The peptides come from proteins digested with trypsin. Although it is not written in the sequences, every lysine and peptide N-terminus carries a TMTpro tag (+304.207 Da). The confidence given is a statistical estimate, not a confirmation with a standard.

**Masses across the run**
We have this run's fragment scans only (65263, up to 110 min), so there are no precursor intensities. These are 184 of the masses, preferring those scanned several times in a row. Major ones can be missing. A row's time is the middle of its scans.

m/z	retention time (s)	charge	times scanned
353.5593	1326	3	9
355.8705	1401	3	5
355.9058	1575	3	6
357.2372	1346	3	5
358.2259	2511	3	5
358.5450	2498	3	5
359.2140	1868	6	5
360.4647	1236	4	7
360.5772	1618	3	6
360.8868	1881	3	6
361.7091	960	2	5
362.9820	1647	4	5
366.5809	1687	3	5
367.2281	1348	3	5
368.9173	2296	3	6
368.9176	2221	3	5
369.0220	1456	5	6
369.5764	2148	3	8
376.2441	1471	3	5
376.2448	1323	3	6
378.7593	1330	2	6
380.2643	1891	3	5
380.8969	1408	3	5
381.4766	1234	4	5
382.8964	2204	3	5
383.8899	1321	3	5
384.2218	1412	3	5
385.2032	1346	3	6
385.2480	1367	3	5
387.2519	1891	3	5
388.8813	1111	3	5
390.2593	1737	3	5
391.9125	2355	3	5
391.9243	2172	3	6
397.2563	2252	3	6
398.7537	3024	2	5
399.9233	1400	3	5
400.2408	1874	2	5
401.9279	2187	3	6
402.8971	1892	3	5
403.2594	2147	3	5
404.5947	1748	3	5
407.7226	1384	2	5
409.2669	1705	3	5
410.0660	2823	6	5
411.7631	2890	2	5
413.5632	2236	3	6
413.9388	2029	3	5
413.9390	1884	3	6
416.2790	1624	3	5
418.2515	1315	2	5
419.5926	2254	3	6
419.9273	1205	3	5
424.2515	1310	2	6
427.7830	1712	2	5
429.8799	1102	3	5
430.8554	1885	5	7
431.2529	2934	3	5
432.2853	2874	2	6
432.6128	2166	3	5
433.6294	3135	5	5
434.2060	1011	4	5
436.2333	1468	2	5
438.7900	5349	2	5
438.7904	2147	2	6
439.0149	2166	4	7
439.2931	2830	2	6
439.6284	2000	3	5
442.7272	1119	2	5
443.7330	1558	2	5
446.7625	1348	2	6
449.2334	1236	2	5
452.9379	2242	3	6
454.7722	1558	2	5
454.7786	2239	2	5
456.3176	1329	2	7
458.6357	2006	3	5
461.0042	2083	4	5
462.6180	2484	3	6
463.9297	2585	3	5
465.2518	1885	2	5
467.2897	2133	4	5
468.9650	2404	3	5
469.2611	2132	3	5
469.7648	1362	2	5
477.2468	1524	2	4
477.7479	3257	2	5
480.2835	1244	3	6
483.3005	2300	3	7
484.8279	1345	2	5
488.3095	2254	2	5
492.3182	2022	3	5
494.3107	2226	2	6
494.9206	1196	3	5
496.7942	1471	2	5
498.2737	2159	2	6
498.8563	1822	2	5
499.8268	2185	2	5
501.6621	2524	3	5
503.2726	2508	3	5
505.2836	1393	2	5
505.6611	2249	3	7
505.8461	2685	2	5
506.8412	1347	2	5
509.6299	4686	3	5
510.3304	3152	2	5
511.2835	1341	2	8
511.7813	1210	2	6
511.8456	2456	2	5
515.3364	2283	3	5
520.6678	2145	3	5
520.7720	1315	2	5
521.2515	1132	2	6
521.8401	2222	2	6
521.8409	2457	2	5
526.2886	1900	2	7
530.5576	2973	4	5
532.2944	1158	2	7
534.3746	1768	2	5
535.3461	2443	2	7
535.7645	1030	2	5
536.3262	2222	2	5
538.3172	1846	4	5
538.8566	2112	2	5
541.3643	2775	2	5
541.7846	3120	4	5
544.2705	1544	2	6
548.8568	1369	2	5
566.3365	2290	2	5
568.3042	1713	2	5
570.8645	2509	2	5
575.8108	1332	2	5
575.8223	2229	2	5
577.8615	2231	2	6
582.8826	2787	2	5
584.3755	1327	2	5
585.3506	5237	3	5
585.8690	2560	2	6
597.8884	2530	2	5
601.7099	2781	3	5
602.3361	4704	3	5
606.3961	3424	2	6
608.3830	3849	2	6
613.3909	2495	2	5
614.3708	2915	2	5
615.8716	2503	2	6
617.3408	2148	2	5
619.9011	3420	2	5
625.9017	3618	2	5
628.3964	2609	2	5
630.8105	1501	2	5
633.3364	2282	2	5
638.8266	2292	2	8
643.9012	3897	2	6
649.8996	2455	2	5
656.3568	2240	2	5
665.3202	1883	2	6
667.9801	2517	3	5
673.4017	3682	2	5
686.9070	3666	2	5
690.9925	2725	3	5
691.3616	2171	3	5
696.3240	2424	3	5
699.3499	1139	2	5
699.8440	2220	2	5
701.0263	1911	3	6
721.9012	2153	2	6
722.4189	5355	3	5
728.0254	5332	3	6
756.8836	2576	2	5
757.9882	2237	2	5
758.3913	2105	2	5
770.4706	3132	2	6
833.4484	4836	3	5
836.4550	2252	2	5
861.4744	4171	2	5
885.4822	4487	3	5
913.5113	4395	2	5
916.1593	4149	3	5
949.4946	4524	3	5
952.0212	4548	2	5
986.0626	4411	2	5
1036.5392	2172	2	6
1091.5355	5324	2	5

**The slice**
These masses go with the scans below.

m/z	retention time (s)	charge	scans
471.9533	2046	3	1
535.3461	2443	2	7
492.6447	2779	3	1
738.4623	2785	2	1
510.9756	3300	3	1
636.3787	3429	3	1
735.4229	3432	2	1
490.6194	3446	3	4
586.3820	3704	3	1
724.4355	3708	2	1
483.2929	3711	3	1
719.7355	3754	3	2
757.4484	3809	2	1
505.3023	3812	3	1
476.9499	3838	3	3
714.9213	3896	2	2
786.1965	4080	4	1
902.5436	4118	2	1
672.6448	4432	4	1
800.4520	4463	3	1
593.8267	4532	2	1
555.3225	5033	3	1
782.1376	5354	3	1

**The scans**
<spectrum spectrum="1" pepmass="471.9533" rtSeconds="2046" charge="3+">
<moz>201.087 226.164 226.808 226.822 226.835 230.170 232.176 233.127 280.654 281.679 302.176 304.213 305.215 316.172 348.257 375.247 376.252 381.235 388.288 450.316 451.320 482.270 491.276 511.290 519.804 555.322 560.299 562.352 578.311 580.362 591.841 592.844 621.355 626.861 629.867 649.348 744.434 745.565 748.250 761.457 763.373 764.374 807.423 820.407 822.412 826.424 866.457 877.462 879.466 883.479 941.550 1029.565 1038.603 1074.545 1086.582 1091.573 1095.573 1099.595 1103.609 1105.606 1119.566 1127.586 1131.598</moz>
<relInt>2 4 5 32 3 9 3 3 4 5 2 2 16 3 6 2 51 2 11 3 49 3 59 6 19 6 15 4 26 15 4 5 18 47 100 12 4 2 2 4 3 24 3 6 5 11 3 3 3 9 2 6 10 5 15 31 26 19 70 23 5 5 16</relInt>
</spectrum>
Interpretation: APYNGRK
Estimated probability: 0.85
Alternatives: none
Marked peaks:
- 376.252: b(1)
- 451.320: y(1)
- 519.804: y(6)++
- 305.215: whole tag
- 1038.603: y(6)
- 511.290: y(6)-NH3++
- 348.257: a(1)
- 226.164: y(1)++
- 761.457: y(4)-NH3
- 482.270: b(6)++
- 941.550: y(5)
- 381.235: y(4)-NH3++
- 304.213: y(2)++

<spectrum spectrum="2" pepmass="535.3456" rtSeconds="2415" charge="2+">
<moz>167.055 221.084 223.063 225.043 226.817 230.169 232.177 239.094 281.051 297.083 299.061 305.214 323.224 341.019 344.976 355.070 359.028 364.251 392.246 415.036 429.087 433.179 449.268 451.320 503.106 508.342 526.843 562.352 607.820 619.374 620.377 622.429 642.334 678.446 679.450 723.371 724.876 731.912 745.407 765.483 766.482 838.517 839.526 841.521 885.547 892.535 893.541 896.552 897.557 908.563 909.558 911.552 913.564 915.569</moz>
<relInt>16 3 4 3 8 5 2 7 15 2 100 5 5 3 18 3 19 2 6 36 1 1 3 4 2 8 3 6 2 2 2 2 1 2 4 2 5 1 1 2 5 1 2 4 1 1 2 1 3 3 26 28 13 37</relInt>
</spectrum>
Interpretation: not identified

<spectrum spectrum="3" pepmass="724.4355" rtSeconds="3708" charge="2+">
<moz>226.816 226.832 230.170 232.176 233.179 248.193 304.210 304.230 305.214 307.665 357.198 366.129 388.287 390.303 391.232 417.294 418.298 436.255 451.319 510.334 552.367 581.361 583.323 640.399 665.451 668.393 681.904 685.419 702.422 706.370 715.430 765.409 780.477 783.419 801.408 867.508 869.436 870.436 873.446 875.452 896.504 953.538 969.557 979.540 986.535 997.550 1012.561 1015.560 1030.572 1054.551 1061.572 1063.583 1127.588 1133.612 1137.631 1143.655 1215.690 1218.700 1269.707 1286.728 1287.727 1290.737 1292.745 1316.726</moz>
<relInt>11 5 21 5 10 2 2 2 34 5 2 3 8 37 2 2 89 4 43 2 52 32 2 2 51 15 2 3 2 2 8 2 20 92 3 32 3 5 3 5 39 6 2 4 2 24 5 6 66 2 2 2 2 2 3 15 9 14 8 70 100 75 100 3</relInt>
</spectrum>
Interpretation: IYSDITK
Estimated probability: 0.99
Alternatives: none
Marked peaks:
- 783.419: b(4)
- 418.298: b(1)
- 1030.572: y(6)
- 552.367: y(2)
- 665.451: y(3)
- 451.319: y(1)
- 896.504: b(5)
- 390.303: a(1)
- 305.214: whole tag
- 581.361: b(2)
- 867.508: y(5)
- 997.550: b(6)
- 780.477: y(4)
- 668.393: b(3)
- 715.430: parent-H2O++
- 1012.561: y(6)-H2O
- 979.540: b(6)-H2O
- 366.129: YSD internal
- 765.409: b(4)-H2O
- 969.557: a(6)
- 640.399: a(3)

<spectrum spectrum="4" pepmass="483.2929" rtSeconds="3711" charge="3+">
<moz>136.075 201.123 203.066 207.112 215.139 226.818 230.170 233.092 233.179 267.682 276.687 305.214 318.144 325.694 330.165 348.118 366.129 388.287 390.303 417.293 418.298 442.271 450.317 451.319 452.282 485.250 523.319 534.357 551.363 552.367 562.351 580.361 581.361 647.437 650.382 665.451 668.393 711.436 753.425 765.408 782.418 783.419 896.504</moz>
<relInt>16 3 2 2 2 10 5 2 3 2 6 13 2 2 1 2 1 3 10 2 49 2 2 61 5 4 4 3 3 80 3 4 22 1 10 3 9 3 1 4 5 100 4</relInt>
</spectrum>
The same neutral mass as scan 3, in a different charge state and at about the same time. Shared peaks include that scan's b(1), b(2), b(3), b(4), b(5), y(1), y(2) and y(3).
Interpretation: IYSDITK
Estimated probability: 0.99
Alternatives: none
Marked peaks:
- 783.419: b(4)
- 552.367: y(2)
- 451.319: y(1)
- 418.298: b(1)
- 581.361: b(2)
- 136.075: imm. Y
- 305.214: whole tag
- 390.303: a(1)
- 650.382: b(3)-H2O
- 668.393: b(3)
- 276.687: y(2)++
- 765.408: b(4)-H2O
- 896.504: b(5)
- 665.451: y(3)
- 534.357: y(2)-H2O
- 348.118: YSD-H2O internal
- 203.066: SD internal
- 267.682: y(2)-H2O++
- 215.139: IT internal
- 366.129: YSD internal
- 647.437: y(3)-H2O
- 330.165: DIT internal

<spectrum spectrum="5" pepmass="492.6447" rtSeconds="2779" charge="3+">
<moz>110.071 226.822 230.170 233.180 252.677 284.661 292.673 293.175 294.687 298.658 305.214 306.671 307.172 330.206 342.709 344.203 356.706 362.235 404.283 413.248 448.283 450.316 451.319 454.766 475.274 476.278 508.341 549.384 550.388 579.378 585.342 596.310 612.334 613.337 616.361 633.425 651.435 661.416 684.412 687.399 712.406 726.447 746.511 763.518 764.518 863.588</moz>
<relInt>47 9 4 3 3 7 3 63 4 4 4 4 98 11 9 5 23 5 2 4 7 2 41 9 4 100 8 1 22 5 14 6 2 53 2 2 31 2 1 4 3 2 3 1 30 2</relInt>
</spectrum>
Interpretation: GNHVLTVK
Estimated probability: 0.99
Alternatives: none
Marked peaks:
- 476.278: b(2)
- 307.172: b(3)++
- 613.337: b(3)
- 110.071: imm. H
- 451.319: y(1)
- 651.435: y(3)
- 764.518: y(4)
- 356.706: b(4)++
- 550.388: y(2)
- 585.342: a(3)
- 454.766: b(6)-H2O++
- 448.283: a(2)
- 596.310: b(3)-NH3
- 362.235: b(1)
- 305.214: whole tag
- 298.658: b(3)-NH3++
- 413.248: b(5)++
- 712.406: b(4)
- 746.511: y(4)-H2O
- 863.588: y(5)
- 633.425: y(3)-H2O
- 684.412: a(4)

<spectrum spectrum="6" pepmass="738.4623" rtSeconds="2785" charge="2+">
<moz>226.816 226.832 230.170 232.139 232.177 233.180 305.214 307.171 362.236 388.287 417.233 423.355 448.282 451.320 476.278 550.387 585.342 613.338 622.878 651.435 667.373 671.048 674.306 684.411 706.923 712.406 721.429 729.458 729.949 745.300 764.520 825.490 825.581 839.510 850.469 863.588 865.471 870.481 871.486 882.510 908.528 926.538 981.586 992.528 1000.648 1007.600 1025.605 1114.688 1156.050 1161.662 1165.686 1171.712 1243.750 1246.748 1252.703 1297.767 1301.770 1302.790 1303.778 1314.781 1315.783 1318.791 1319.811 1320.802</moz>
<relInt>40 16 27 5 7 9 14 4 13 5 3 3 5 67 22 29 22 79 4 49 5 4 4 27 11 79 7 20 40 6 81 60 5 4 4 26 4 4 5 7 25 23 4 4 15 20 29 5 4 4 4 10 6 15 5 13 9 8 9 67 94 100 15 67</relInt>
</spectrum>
Same neutral mass as scan 5, at another charge and at about the same time. The peaks in common include that scan's b(2), b(3), b(4), y(1), y(2), y(3), y(4) and y(5).
Interpretation: GNHVLTVK
Estimated probability: 0.99
Alternatives: none
Marked peaks:
- 764.520: y(4)
- 613.338: b(3)
- 712.406: b(4)
- 451.320: y(1)
- 825.490: b(5)
- 651.435: y(3)
- 729.949: parent-NH3++
- 1025.605: b(7)
- 550.387: y(2)
- 684.411: a(4)
- 863.588: y(5)
- 908.528: b(6)-H2O
- 926.538: b(6)
- 476.278: b(2)
- 585.342: a(3)
- 729.458: parent-H2O++
- 1007.600: b(7)-H2O
- 1000.648: y(6)
- 305.214: whole tag
- 362.236: b(1)
- 448.282: a(2)
- 1114.688: y(7)

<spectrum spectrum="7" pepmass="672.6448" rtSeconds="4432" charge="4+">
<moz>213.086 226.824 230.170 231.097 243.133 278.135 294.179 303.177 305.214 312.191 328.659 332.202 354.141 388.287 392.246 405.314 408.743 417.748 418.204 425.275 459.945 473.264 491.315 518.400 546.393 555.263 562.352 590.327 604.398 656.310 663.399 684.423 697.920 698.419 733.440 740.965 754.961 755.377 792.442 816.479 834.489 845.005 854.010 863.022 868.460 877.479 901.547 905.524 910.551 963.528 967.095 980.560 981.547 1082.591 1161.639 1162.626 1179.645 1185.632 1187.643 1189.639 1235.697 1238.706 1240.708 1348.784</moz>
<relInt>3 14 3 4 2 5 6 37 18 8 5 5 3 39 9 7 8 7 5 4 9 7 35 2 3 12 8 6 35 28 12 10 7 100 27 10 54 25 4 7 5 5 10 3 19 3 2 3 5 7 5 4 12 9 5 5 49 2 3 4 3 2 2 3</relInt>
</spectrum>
Interpretation: SVIETEKIPTLLVTHDQR
Estimated probability: 0.99
Alternatives: none
Marked peaks:
- 698.419: b(7)++
- 754.961: b(8)++
- 1179.645: y(10)
- 303.177: y(2)
- 604.398: b(3)
- 491.315: b(2)
- 656.310: y(5)
- 733.440: b(4)
- 755.377: y(6)
- 868.460: y(7)
- 305.214: whole tag
- 663.399: TEK internal
- 555.263: y(4)
- 981.547: y(8)
- 854.010: b(10)++
- 1082.591: y(9)
- 392.246: b(1)
- 562.352: EK internal
- 312.191: IPT internal
- 816.479: b(5)-H2O
- 963.528: b(6)
- 294.179: IPT-H2O internal
- 590.327: y(10)++
- 910.551: b(11)++
- 418.204: y(3)
- 1161.639: y(10)-H2O
- 328.659: y(5)++
- 1162.626: y(10)-NH3
- 834.489: b(5)
- 278.135: y(4)++
- 845.005: b(10)-H2O++
- 967.095: b(12)++
- 425.275: IPTL internal
- 792.442: ETEK internal
- 231.097: ET internal
- 354.141: THD internal
- 213.086: ET-H2O internal
- 546.393: KI internal
- 863.022: y(12)++
- 518.400: KI-CO internal
- 901.547: b(11)-H2O++
- 243.133: IE internal

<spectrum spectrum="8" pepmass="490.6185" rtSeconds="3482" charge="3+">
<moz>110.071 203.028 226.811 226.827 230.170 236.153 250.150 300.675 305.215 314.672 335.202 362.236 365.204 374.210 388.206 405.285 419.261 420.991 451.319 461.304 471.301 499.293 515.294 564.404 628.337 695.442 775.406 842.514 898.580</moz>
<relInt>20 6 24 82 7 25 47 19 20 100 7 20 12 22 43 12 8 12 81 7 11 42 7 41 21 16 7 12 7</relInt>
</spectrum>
Interpretation: GHEFMLK
Estimated probability: 0.99
Alternatives: none
Marked peaks:
- 314.672: b(3)++
- 451.319: y(1)
- 250.150: b(2)++
- 388.206: b(4)++
- 499.293: b(2)
- 564.404: y(2)
- 628.337: b(3)
- 362.236: b(1)
- 110.071: imm. H
- 305.215: whole tag
- 695.442: y(3)
- 842.514: y(4)
- 471.301: a(2)
- 775.406: b(4)

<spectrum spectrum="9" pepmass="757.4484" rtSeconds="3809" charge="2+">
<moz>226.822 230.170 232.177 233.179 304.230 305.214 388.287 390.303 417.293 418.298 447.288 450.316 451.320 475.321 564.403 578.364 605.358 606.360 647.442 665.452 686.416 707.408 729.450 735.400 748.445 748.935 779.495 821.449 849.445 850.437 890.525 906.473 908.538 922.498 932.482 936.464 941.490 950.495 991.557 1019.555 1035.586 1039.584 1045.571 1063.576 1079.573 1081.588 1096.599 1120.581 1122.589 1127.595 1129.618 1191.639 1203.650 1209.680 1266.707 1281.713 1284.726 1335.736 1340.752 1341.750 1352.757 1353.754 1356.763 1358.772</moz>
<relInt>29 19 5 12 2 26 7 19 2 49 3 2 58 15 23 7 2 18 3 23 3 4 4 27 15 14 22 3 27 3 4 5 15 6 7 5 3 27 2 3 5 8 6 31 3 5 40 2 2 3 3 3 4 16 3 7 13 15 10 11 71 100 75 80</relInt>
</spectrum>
Interpretation: LGMENTLK
Estimated probability: 0.99
Alternatives: none
Marked peaks:
- 451.320: y(1)
- 418.298: b(1)
- 1096.599: y(7)
- 1063.576: b(7)
- 735.400: b(4)
- 950.495: b(6)
- 849.445: b(5)
- 305.214: whole tag
- 665.452: y(3)
- 564.403: y(2)
- 779.495: y(4)
- 390.303: a(1)
- 606.360: b(3)
- 475.321: b(2)
- 908.538: y(5)
- 748.445: parent-H2O++
- 748.935: parent-NH3++
- 1039.584: y(6)
- 578.364: a(3)
- 932.482: b(6)-H2O
- 922.498: a(6)
- 1045.571: b(7)-H2O
- 1035.586: a(7)
- 707.408: a(4)
- 890.525: y(5)-H2O
- 821.449: a(5)
- 647.442: y(3)-H2O
- 1079.573: y(7)-NH3

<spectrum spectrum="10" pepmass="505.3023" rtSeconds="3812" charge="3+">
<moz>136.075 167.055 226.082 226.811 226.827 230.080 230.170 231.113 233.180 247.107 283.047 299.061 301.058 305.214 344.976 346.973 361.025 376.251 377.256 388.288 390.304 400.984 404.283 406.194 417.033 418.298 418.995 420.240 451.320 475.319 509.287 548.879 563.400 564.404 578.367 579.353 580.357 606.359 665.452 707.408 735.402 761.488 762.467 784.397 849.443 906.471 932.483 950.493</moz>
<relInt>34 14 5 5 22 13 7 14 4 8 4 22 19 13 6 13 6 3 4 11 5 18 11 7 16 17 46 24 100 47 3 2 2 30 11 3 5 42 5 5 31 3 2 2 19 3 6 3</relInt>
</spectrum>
The same neutral mass as scan 9, in a different charge state and at about the same time. Recurring here: scan 9's b(2), b(3), b(4), b(5), b(6), y(1), y(2) and y(3).
Interpretation: LGMENTLK
Estimated probability: 0.99
Alternatives: none
Marked peaks:
- 451.320: y(1)
- 475.319: b(2)
- 606.359: b(3)
- 735.402: b(4)
- 564.404: y(2)
- 849.443: b(5)
- 418.298: b(1)
- 305.214: whole tag
- 578.367: a(3)
- 932.483: b(6)-H2O
- 707.408: a(4)
- 665.452: y(3)
- 390.304: a(1)
- 950.493: b(6)
- 761.488: y(4)-H2O
- 762.467: y(4)-NH3

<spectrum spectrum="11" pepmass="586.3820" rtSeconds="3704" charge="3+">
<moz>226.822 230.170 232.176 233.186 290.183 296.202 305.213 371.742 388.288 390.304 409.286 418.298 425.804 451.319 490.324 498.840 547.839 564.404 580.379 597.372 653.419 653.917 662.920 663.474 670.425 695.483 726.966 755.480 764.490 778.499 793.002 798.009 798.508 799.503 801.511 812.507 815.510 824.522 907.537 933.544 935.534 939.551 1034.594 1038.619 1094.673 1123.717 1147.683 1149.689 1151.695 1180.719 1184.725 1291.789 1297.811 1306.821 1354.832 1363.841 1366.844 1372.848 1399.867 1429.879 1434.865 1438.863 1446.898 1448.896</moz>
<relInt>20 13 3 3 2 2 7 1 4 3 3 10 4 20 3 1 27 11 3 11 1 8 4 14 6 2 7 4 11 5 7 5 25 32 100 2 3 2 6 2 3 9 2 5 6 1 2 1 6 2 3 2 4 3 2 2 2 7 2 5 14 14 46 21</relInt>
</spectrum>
Interpretation: LKEDVLK
Estimated probability: 0.99
Alternatives: none
Marked peaks:
- 547.839: b(4)++
- 451.319: y(1)
- 663.474: y(3)
- 597.372: b(5)++
- 564.404: y(2)
- 418.298: b(1)
- 653.917: b(6)++
- 305.213: whole tag
- 1094.673: b(4)
- 907.537: y(5)
- 670.425: y(6)++
- 778.499: y(4)
- 425.804: b(2)++
- 490.324: b(3)++
- 390.304: a(1)
- 580.379: parent-H2O+++
- 1306.821: b(6)

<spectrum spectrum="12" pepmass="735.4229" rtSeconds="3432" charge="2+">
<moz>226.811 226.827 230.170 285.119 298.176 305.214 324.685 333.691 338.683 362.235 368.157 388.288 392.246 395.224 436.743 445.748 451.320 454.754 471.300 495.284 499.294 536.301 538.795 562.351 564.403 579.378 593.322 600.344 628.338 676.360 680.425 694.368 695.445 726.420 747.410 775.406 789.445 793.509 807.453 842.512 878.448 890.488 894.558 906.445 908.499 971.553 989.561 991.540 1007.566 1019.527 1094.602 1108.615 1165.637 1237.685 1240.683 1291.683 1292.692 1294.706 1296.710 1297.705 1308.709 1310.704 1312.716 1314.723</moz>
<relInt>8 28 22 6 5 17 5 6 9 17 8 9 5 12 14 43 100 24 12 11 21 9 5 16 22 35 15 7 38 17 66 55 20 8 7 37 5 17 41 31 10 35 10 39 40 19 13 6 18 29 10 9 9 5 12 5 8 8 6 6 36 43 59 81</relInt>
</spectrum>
The same neutral mass as scan 8, in a different charge state. The peaks in common include scan 8's b(1), b(2), b(3), b(4), y(1), y(2), y(3) and y(4).
Interpretation: GHEFMLK
Estimated probability: 0.99
Alternatives: none
Marked peaks:
- 451.320: y(1)
- 906.445: b(5)
- 628.338: b(3)
- 775.406: b(4)
- 842.512: y(4)
- 1019.527: b(6)
- 564.403: y(2)
- 499.294: b(2)
- 695.445: y(3)
- 971.553: y(5)
- 305.214: whole tag
- 362.235: b(1)
- 471.300: a(2)
- 878.448: a(5)
- 1108.615: y(6)
- 726.420: parent-H2O++
- 747.410: a(4)
- 600.344: a(3)
- 991.540: a(6)

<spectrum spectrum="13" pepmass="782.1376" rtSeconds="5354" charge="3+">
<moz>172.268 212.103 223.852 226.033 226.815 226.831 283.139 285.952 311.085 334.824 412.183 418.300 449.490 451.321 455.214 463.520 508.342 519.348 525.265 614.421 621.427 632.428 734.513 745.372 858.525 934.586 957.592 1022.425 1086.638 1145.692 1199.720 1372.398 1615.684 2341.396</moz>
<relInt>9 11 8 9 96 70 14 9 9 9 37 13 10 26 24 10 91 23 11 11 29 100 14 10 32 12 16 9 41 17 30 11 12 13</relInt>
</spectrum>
Interpretation: LTIPEVELPNAELLGK
Estimated probability: 0.99
Alternatives: none
Marked peaks:
- 632.428: b(3)
- 508.342: y(2)
- 1086.638: b(7)
- 412.183: PNAE internal
- 858.525: b(5)
- 1199.720: b(8)
- 621.427: y(3)
- 451.321: y(1)
- 455.214: PEVE internal
- 519.348: b(2)
- 1145.692: y(8)
- 957.592: b(6)
- 734.513: y(4)
- 283.139: PNA internal
- 418.300: b(1)
- 934.586: y(6)
- 212.103: PN internal
- 525.265: PNAEL internal
- 614.421: b(3)-H2O

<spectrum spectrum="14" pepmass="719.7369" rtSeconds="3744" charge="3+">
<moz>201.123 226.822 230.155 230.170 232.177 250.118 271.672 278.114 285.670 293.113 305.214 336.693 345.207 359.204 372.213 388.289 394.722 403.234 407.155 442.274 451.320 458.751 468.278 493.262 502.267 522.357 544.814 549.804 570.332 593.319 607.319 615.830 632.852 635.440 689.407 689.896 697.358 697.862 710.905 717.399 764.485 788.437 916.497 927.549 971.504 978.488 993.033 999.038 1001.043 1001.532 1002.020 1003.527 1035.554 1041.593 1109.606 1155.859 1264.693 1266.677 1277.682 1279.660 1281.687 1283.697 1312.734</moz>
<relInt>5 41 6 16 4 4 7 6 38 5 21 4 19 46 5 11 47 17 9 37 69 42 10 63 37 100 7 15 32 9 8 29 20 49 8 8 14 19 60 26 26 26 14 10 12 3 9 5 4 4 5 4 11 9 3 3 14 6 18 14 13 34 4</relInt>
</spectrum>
Interpretation: HQFAQSLNYEIAK
Estimated probability: 0.99
Alternatives: none
Marked peaks:
- 522.357: y(2)
- 451.320: y(1)
- 493.262: b(6)-H2O++
- 635.440: y(3)
- 394.722: b(4)++
- 359.204: b(3)++
- 458.751: b(5)++
- 285.670: b(2)++
- 442.274: b(1)
- 502.267: b(6)++
- 570.332: b(2)
- 615.830: b(8)++
- 717.399: b(3)
- 788.437: b(4)
- 764.485: y(4)
- 305.214: whole tag
- 697.862: b(9)++ isotope
- 549.804: b(7)-H2O++
- 916.497: b(5)
- 697.358: b(9)++
- 927.549: y(5)
- 407.155: NYE internal
- 1041.593: y(6)
- 607.319: b(8)-NH3++
- 689.407: a(3)
- 278.114: NY internal
- 201.123: SL internal
- 293.113: YE internal
- 1003.527: b(6)
- 250.118: NY-CO internal

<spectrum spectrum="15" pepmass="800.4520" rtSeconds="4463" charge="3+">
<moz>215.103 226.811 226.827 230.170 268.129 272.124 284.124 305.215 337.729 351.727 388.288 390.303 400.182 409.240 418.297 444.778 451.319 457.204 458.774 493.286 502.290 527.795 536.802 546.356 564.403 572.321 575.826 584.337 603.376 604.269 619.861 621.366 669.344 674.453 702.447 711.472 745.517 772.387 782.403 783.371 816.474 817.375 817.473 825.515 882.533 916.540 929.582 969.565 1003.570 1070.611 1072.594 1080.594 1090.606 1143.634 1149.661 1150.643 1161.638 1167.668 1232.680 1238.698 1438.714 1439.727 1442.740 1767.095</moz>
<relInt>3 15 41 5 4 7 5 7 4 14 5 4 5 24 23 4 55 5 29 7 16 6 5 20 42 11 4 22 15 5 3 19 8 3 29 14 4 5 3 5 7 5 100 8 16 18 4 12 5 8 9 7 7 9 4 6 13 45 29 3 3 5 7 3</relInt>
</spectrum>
Interpretation: IQGVDVSSAAPTSGNFLK
Estimated probability: 0.99
Alternatives: none
Marked peaks:
- 817.473: b(5)
- 451.319: y(1)
- 1167.668: y(8)
- 564.403: y(2)
- 702.447: b(4)
- 1232.680: b(10)
- 418.297: b(1)
- 584.337: y(8)++
- 546.356: b(2)
- 916.540: b(6)
- 882.533: y(5)
- 603.376: b(3)
- 711.472: y(3)
- 1161.638: b(9)
- 969.565: y(6)
- 1143.634: b(9)-H2O
- 1072.594: b(8)-H2O
- 1070.611: y(7)
- 825.515: y(4)
- 305.215: whole tag
- 1090.606: b(8)
- 272.124: GVD internal
- 1150.643: y(8)-NH3
- 400.182: QGVD internal
- 604.269: PTSGNF internal
- 1003.570: b(7)
- 457.204: PTSGN internal
- 575.826: y(8)-NH3++
- 1149.661: y(8)-H2O
- 390.303: a(1)
- 674.453: a(4)
- 1238.698: y(9)
- 215.103: VD internal
- 619.861: y(9)++

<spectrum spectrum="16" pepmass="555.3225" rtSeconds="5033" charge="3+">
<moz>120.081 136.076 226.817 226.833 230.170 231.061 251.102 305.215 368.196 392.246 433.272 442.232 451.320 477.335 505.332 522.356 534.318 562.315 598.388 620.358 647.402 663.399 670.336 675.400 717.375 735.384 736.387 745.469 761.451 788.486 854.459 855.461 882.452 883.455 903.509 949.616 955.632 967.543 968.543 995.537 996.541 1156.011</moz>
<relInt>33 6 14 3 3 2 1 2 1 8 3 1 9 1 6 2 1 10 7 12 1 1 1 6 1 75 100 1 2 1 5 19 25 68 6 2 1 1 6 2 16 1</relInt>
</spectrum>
Interpretation: QELLDYFK
Estimated probability: 0.99
Alternatives: none
Marked peaks:
- 120.081: imm. F
- 562.315: b(2)
- 451.320: y(1)
- 598.388: y(2)
- 136.076: imm. Y
- 675.400: b(3)
- 903.509: b(5)
- 433.272: b(1)
- 305.215: whole tag
- 761.451: y(3)
- 788.486: b(4)
- 647.402: a(3)
- 534.318: a(2)

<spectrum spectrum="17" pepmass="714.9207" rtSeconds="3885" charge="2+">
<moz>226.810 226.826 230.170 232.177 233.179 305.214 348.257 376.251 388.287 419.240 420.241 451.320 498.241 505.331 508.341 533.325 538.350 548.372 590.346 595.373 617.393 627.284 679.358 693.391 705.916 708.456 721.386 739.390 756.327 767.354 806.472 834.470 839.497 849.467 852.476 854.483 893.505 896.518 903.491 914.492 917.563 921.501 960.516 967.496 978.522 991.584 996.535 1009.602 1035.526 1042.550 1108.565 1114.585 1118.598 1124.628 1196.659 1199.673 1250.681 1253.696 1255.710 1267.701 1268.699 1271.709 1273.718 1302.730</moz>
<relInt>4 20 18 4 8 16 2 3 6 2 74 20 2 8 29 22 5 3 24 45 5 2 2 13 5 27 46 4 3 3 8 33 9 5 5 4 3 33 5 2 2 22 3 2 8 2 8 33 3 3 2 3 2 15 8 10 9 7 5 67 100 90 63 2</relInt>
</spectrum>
Interpretation: DIGMLSGK
Estimated probability: 0.99
Alternatives: none
Marked peaks:
- 420.241: b(1)
- 721.386: b(4)
- 595.373: y(3)
- 834.470: b(5)
- 896.518: y(6)
- 1009.602: y(7)
- 508.341: y(2)
- 708.456: y(4)
- 590.346: b(3)
- 533.325: b(2)
- 921.501: b(6)
- 451.320: y(1)
- 305.214: whole tag
- 693.391: a(4)
- 839.497: y(5)
- 505.331: a(2)
- 978.522: b(7)
- 806.472: a(5)
- 903.491: b(6)-H2O
- 705.916: parent-H2O++
- 893.505: a(6)
- 960.516: b(7)-H2O
- 991.584: y(7)-H2O

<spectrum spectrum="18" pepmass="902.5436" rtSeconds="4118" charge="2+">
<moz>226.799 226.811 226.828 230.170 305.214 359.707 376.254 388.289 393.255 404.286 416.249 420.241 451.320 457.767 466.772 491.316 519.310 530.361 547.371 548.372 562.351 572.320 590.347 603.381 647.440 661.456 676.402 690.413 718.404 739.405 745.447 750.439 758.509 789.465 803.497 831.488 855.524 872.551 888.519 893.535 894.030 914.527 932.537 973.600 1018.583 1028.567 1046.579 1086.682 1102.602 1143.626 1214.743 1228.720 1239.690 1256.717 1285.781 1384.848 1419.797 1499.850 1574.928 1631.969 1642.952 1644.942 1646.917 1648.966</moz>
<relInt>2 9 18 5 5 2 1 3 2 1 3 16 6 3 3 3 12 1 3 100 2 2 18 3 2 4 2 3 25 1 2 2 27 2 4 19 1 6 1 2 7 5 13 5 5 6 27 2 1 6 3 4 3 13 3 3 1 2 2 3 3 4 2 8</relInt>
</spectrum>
Interpretation: DVAQLTNPLPK
Estimated probability: 0.99
Alternatives: none
Marked peaks:
- 548.372: y(2)
- 1046.579: b(7)
- 758.509: y(4)
- 718.404: b(4)
- 831.488: b(5)
- 590.347: b(3)
- 420.241: b(1)
- 1256.717: b(9)
- 932.537: b(6)
- 519.310: b(2)
- 894.030: parent-NH3++
- 1028.567: b(7)-H2O
- 451.320: y(1)
- 1143.626: b(8)
- 872.551: y(5)
- 914.527: b(6)-H2O
- 305.214: whole tag
- 973.600: y(6)
- 1018.583: a(7)
- 661.456: y(3)
- 1228.720: a(9)
- 803.497: a(5)
- 690.413: a(4)
- 1239.690: b(9)-NH3
- 1214.743: y(8)
- 1285.781: y(9)
- 1384.848: y(10)
- 491.316: a(2)
- 1086.682: y(7)
- 893.535: parent-H2O++
- 562.351: a(3)
- 855.524: y(5)-NH3
- 530.361: y(2)-H2O

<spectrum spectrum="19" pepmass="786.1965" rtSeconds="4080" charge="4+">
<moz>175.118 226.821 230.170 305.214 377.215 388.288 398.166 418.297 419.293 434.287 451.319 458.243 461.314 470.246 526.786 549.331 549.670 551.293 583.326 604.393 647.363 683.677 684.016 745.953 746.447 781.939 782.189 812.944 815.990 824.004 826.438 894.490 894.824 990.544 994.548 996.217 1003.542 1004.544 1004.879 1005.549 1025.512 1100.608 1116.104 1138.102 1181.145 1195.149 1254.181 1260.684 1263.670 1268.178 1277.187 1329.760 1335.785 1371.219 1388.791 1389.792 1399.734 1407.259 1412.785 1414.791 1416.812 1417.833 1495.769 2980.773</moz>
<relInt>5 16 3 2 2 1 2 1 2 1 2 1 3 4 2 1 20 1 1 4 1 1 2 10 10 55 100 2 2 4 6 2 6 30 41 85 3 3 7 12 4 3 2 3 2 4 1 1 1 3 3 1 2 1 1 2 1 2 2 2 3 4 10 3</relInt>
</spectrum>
Interpretation: RYEGEIIQSDRPGENILLFKR
Estimated probability: 0.99
Alternatives: none
Marked peaks:
- 782.189: parent-NH3++++ isotope
- 781.939: parent-NH3++++
- 549.670: y(11)+++
- 745.953: y(10)++
- 1495.769: b(10)
- 826.438: b(11)++
- 894.824: y(20)+++ isotope
- 175.118: y(1)
- 470.246: b(5)++
- 604.393: y(7)++
- 824.004: y(11)++
- 1268.178: b(19)++
- 461.314: b(1)
- 1138.102: b(17)++
- 305.214: whole tag
- 684.016: b(15)+++ isotope
- 894.490: y(20)+++
- 526.786: b(6)++
- 377.215: b(3)++
- 398.166: PGEN internal
- 551.293: b(11)+++
- 647.363: b(8)++
- 583.326: b(7)++
- 683.677: b(15)+++
- 434.287: y(4)++

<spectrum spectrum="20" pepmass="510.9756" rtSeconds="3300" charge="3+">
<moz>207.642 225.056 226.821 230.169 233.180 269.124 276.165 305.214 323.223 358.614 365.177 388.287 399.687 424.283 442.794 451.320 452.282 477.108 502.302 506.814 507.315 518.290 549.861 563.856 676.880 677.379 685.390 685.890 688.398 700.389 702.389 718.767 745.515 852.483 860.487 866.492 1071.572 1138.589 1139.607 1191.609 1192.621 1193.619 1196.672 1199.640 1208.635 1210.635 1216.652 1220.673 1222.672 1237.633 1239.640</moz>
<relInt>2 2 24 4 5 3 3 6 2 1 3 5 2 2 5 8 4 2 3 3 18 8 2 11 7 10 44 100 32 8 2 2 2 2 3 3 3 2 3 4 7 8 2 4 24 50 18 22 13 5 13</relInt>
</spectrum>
Interpretation: FKELTER
Estimated probability: 0.85
Alternatives: none
Marked peaks:
- 507.315: b(3)++
- 563.856: b(4)++
- 518.290: y(4)
- 305.214: whole tag
- 442.794: b(2)++
- 452.282: b(1)
- 424.283: a(1)

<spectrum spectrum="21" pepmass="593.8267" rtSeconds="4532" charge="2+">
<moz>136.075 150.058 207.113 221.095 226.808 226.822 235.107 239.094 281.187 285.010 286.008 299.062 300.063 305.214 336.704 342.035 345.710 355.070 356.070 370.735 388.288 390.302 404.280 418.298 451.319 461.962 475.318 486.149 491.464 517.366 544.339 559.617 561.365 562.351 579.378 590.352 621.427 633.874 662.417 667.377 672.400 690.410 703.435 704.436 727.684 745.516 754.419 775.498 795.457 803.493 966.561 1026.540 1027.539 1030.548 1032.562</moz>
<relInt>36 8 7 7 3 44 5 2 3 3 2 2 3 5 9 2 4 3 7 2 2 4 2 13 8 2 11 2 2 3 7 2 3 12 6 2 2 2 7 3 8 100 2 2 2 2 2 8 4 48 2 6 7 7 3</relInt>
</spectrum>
Interpretation: LGSQIYAM
Estimated probability: 0.99
Alternatives: none
Marked peaks:
- 690.410: b(4)
- 803.493: b(5)
- 136.075: imm. Y
- 418.298: b(1)
- 562.351: b(3)
- 475.318: b(2)
- 672.400: b(4)-H2O
- 775.498: a(5)
- 150.058: y(1)
- 544.339: b(3)-H2O
- 207.113: YA-CO internal
- 662.417: a(4)
- 221.095: y(2)
- 235.107: YA internal
- 305.214: whole tag
- 390.302: a(1)
- 966.561: b(6)

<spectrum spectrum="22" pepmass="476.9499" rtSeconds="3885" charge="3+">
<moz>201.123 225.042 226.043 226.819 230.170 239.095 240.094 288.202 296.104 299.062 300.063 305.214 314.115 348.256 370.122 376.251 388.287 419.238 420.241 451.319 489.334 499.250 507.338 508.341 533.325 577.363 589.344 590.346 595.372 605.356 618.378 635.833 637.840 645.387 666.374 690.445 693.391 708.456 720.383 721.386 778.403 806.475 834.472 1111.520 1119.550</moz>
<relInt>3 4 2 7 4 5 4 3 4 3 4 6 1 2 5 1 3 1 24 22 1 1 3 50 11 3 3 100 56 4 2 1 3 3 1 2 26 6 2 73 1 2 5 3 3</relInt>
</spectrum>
Same neutral mass as scan 17, at another charge and at about the same time. Shared peaks include that scan's b(2), b(3), b(4), b(5), y(1), y(2), y(3) and y(4).
Interpretation: DIGMLSGK
Estimated probability: 0.99
Alternatives: none
Marked peaks:
- 590.346: b(3)
- 721.386: b(4)
- 595.372: y(3)
- 508.341: y(2)
- 693.391: a(4)
- 420.241: b(1)
- 451.319: y(1)
- 533.325: b(2)
- 708.456: y(4)
- 305.214: whole tag
- 834.472: b(5)
- 201.123: LS internal
- 577.363: y(3)-H2O
- 690.445: y(4)-H2O
- 806.475: a(5)

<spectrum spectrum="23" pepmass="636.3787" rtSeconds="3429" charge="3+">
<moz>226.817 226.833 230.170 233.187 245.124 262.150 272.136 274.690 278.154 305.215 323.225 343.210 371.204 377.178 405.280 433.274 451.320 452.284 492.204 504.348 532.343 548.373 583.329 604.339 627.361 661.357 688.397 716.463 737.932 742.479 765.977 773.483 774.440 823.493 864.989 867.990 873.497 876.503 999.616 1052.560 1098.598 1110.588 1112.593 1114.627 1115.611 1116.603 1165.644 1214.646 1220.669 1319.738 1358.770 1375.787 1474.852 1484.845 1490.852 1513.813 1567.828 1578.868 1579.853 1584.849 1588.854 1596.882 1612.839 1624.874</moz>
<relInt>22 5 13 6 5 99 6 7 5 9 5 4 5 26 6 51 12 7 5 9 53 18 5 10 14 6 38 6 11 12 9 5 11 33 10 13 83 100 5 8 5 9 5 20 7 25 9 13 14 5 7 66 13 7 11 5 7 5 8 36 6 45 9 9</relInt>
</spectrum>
Interpretation: QVPILQKDDSR
Estimated probability: 0.99
Alternatives: none
Marked peaks:
- 262.150: y(2)
- 1375.787: y(9)
- 532.343: b(2)
- 433.274: b(1)
- 688.397: y(9)++
- 823.493: b(9)++
- 377.178: y(3)
- 1474.852: y(10)
- 742.479: b(4)
- 737.932: y(10)++
- 765.977: b(8)++
- 504.348: a(2)
- 305.215: whole tag
- 1165.644: y(7)
- 1052.560: y(6)
- 1358.770: y(9)-NH3
- 452.284: PILQ internal
- 405.280: a(1)
- 583.329: y(7)++
- 999.616: PILQKD internal
- 245.124: y(2)-NH3
- 492.204: y(4)

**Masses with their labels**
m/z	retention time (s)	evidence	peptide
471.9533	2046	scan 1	APYNGRK
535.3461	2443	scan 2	unknown
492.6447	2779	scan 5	GNHVLTVK
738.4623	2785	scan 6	GNHVLTVK
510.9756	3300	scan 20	FKELTER
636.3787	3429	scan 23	QVPILQKDDSR
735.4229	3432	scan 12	GHEFMLK
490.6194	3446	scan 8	GHEFMLK
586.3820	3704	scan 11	LKEDVLK
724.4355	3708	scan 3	IYSDITK
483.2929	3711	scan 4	IYSDITK
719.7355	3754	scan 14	HQFAQSLNYEIAK
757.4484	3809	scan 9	LGMENTLK
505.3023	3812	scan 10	LGMENTLK
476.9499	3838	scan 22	DIGMLSGK
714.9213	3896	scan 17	DIGMLSGK
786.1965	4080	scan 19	RYEGEIIQSDRPGENILLFKR
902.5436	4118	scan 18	DVAQLTNPLPK
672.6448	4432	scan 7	SVIETEKIPTLLVTHDQR
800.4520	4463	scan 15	IQGVDVSSAAPTSGNFLK
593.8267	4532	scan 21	LGSQIYAM
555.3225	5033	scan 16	QELLDYFK
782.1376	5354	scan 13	LTIPEVELPNAELLGK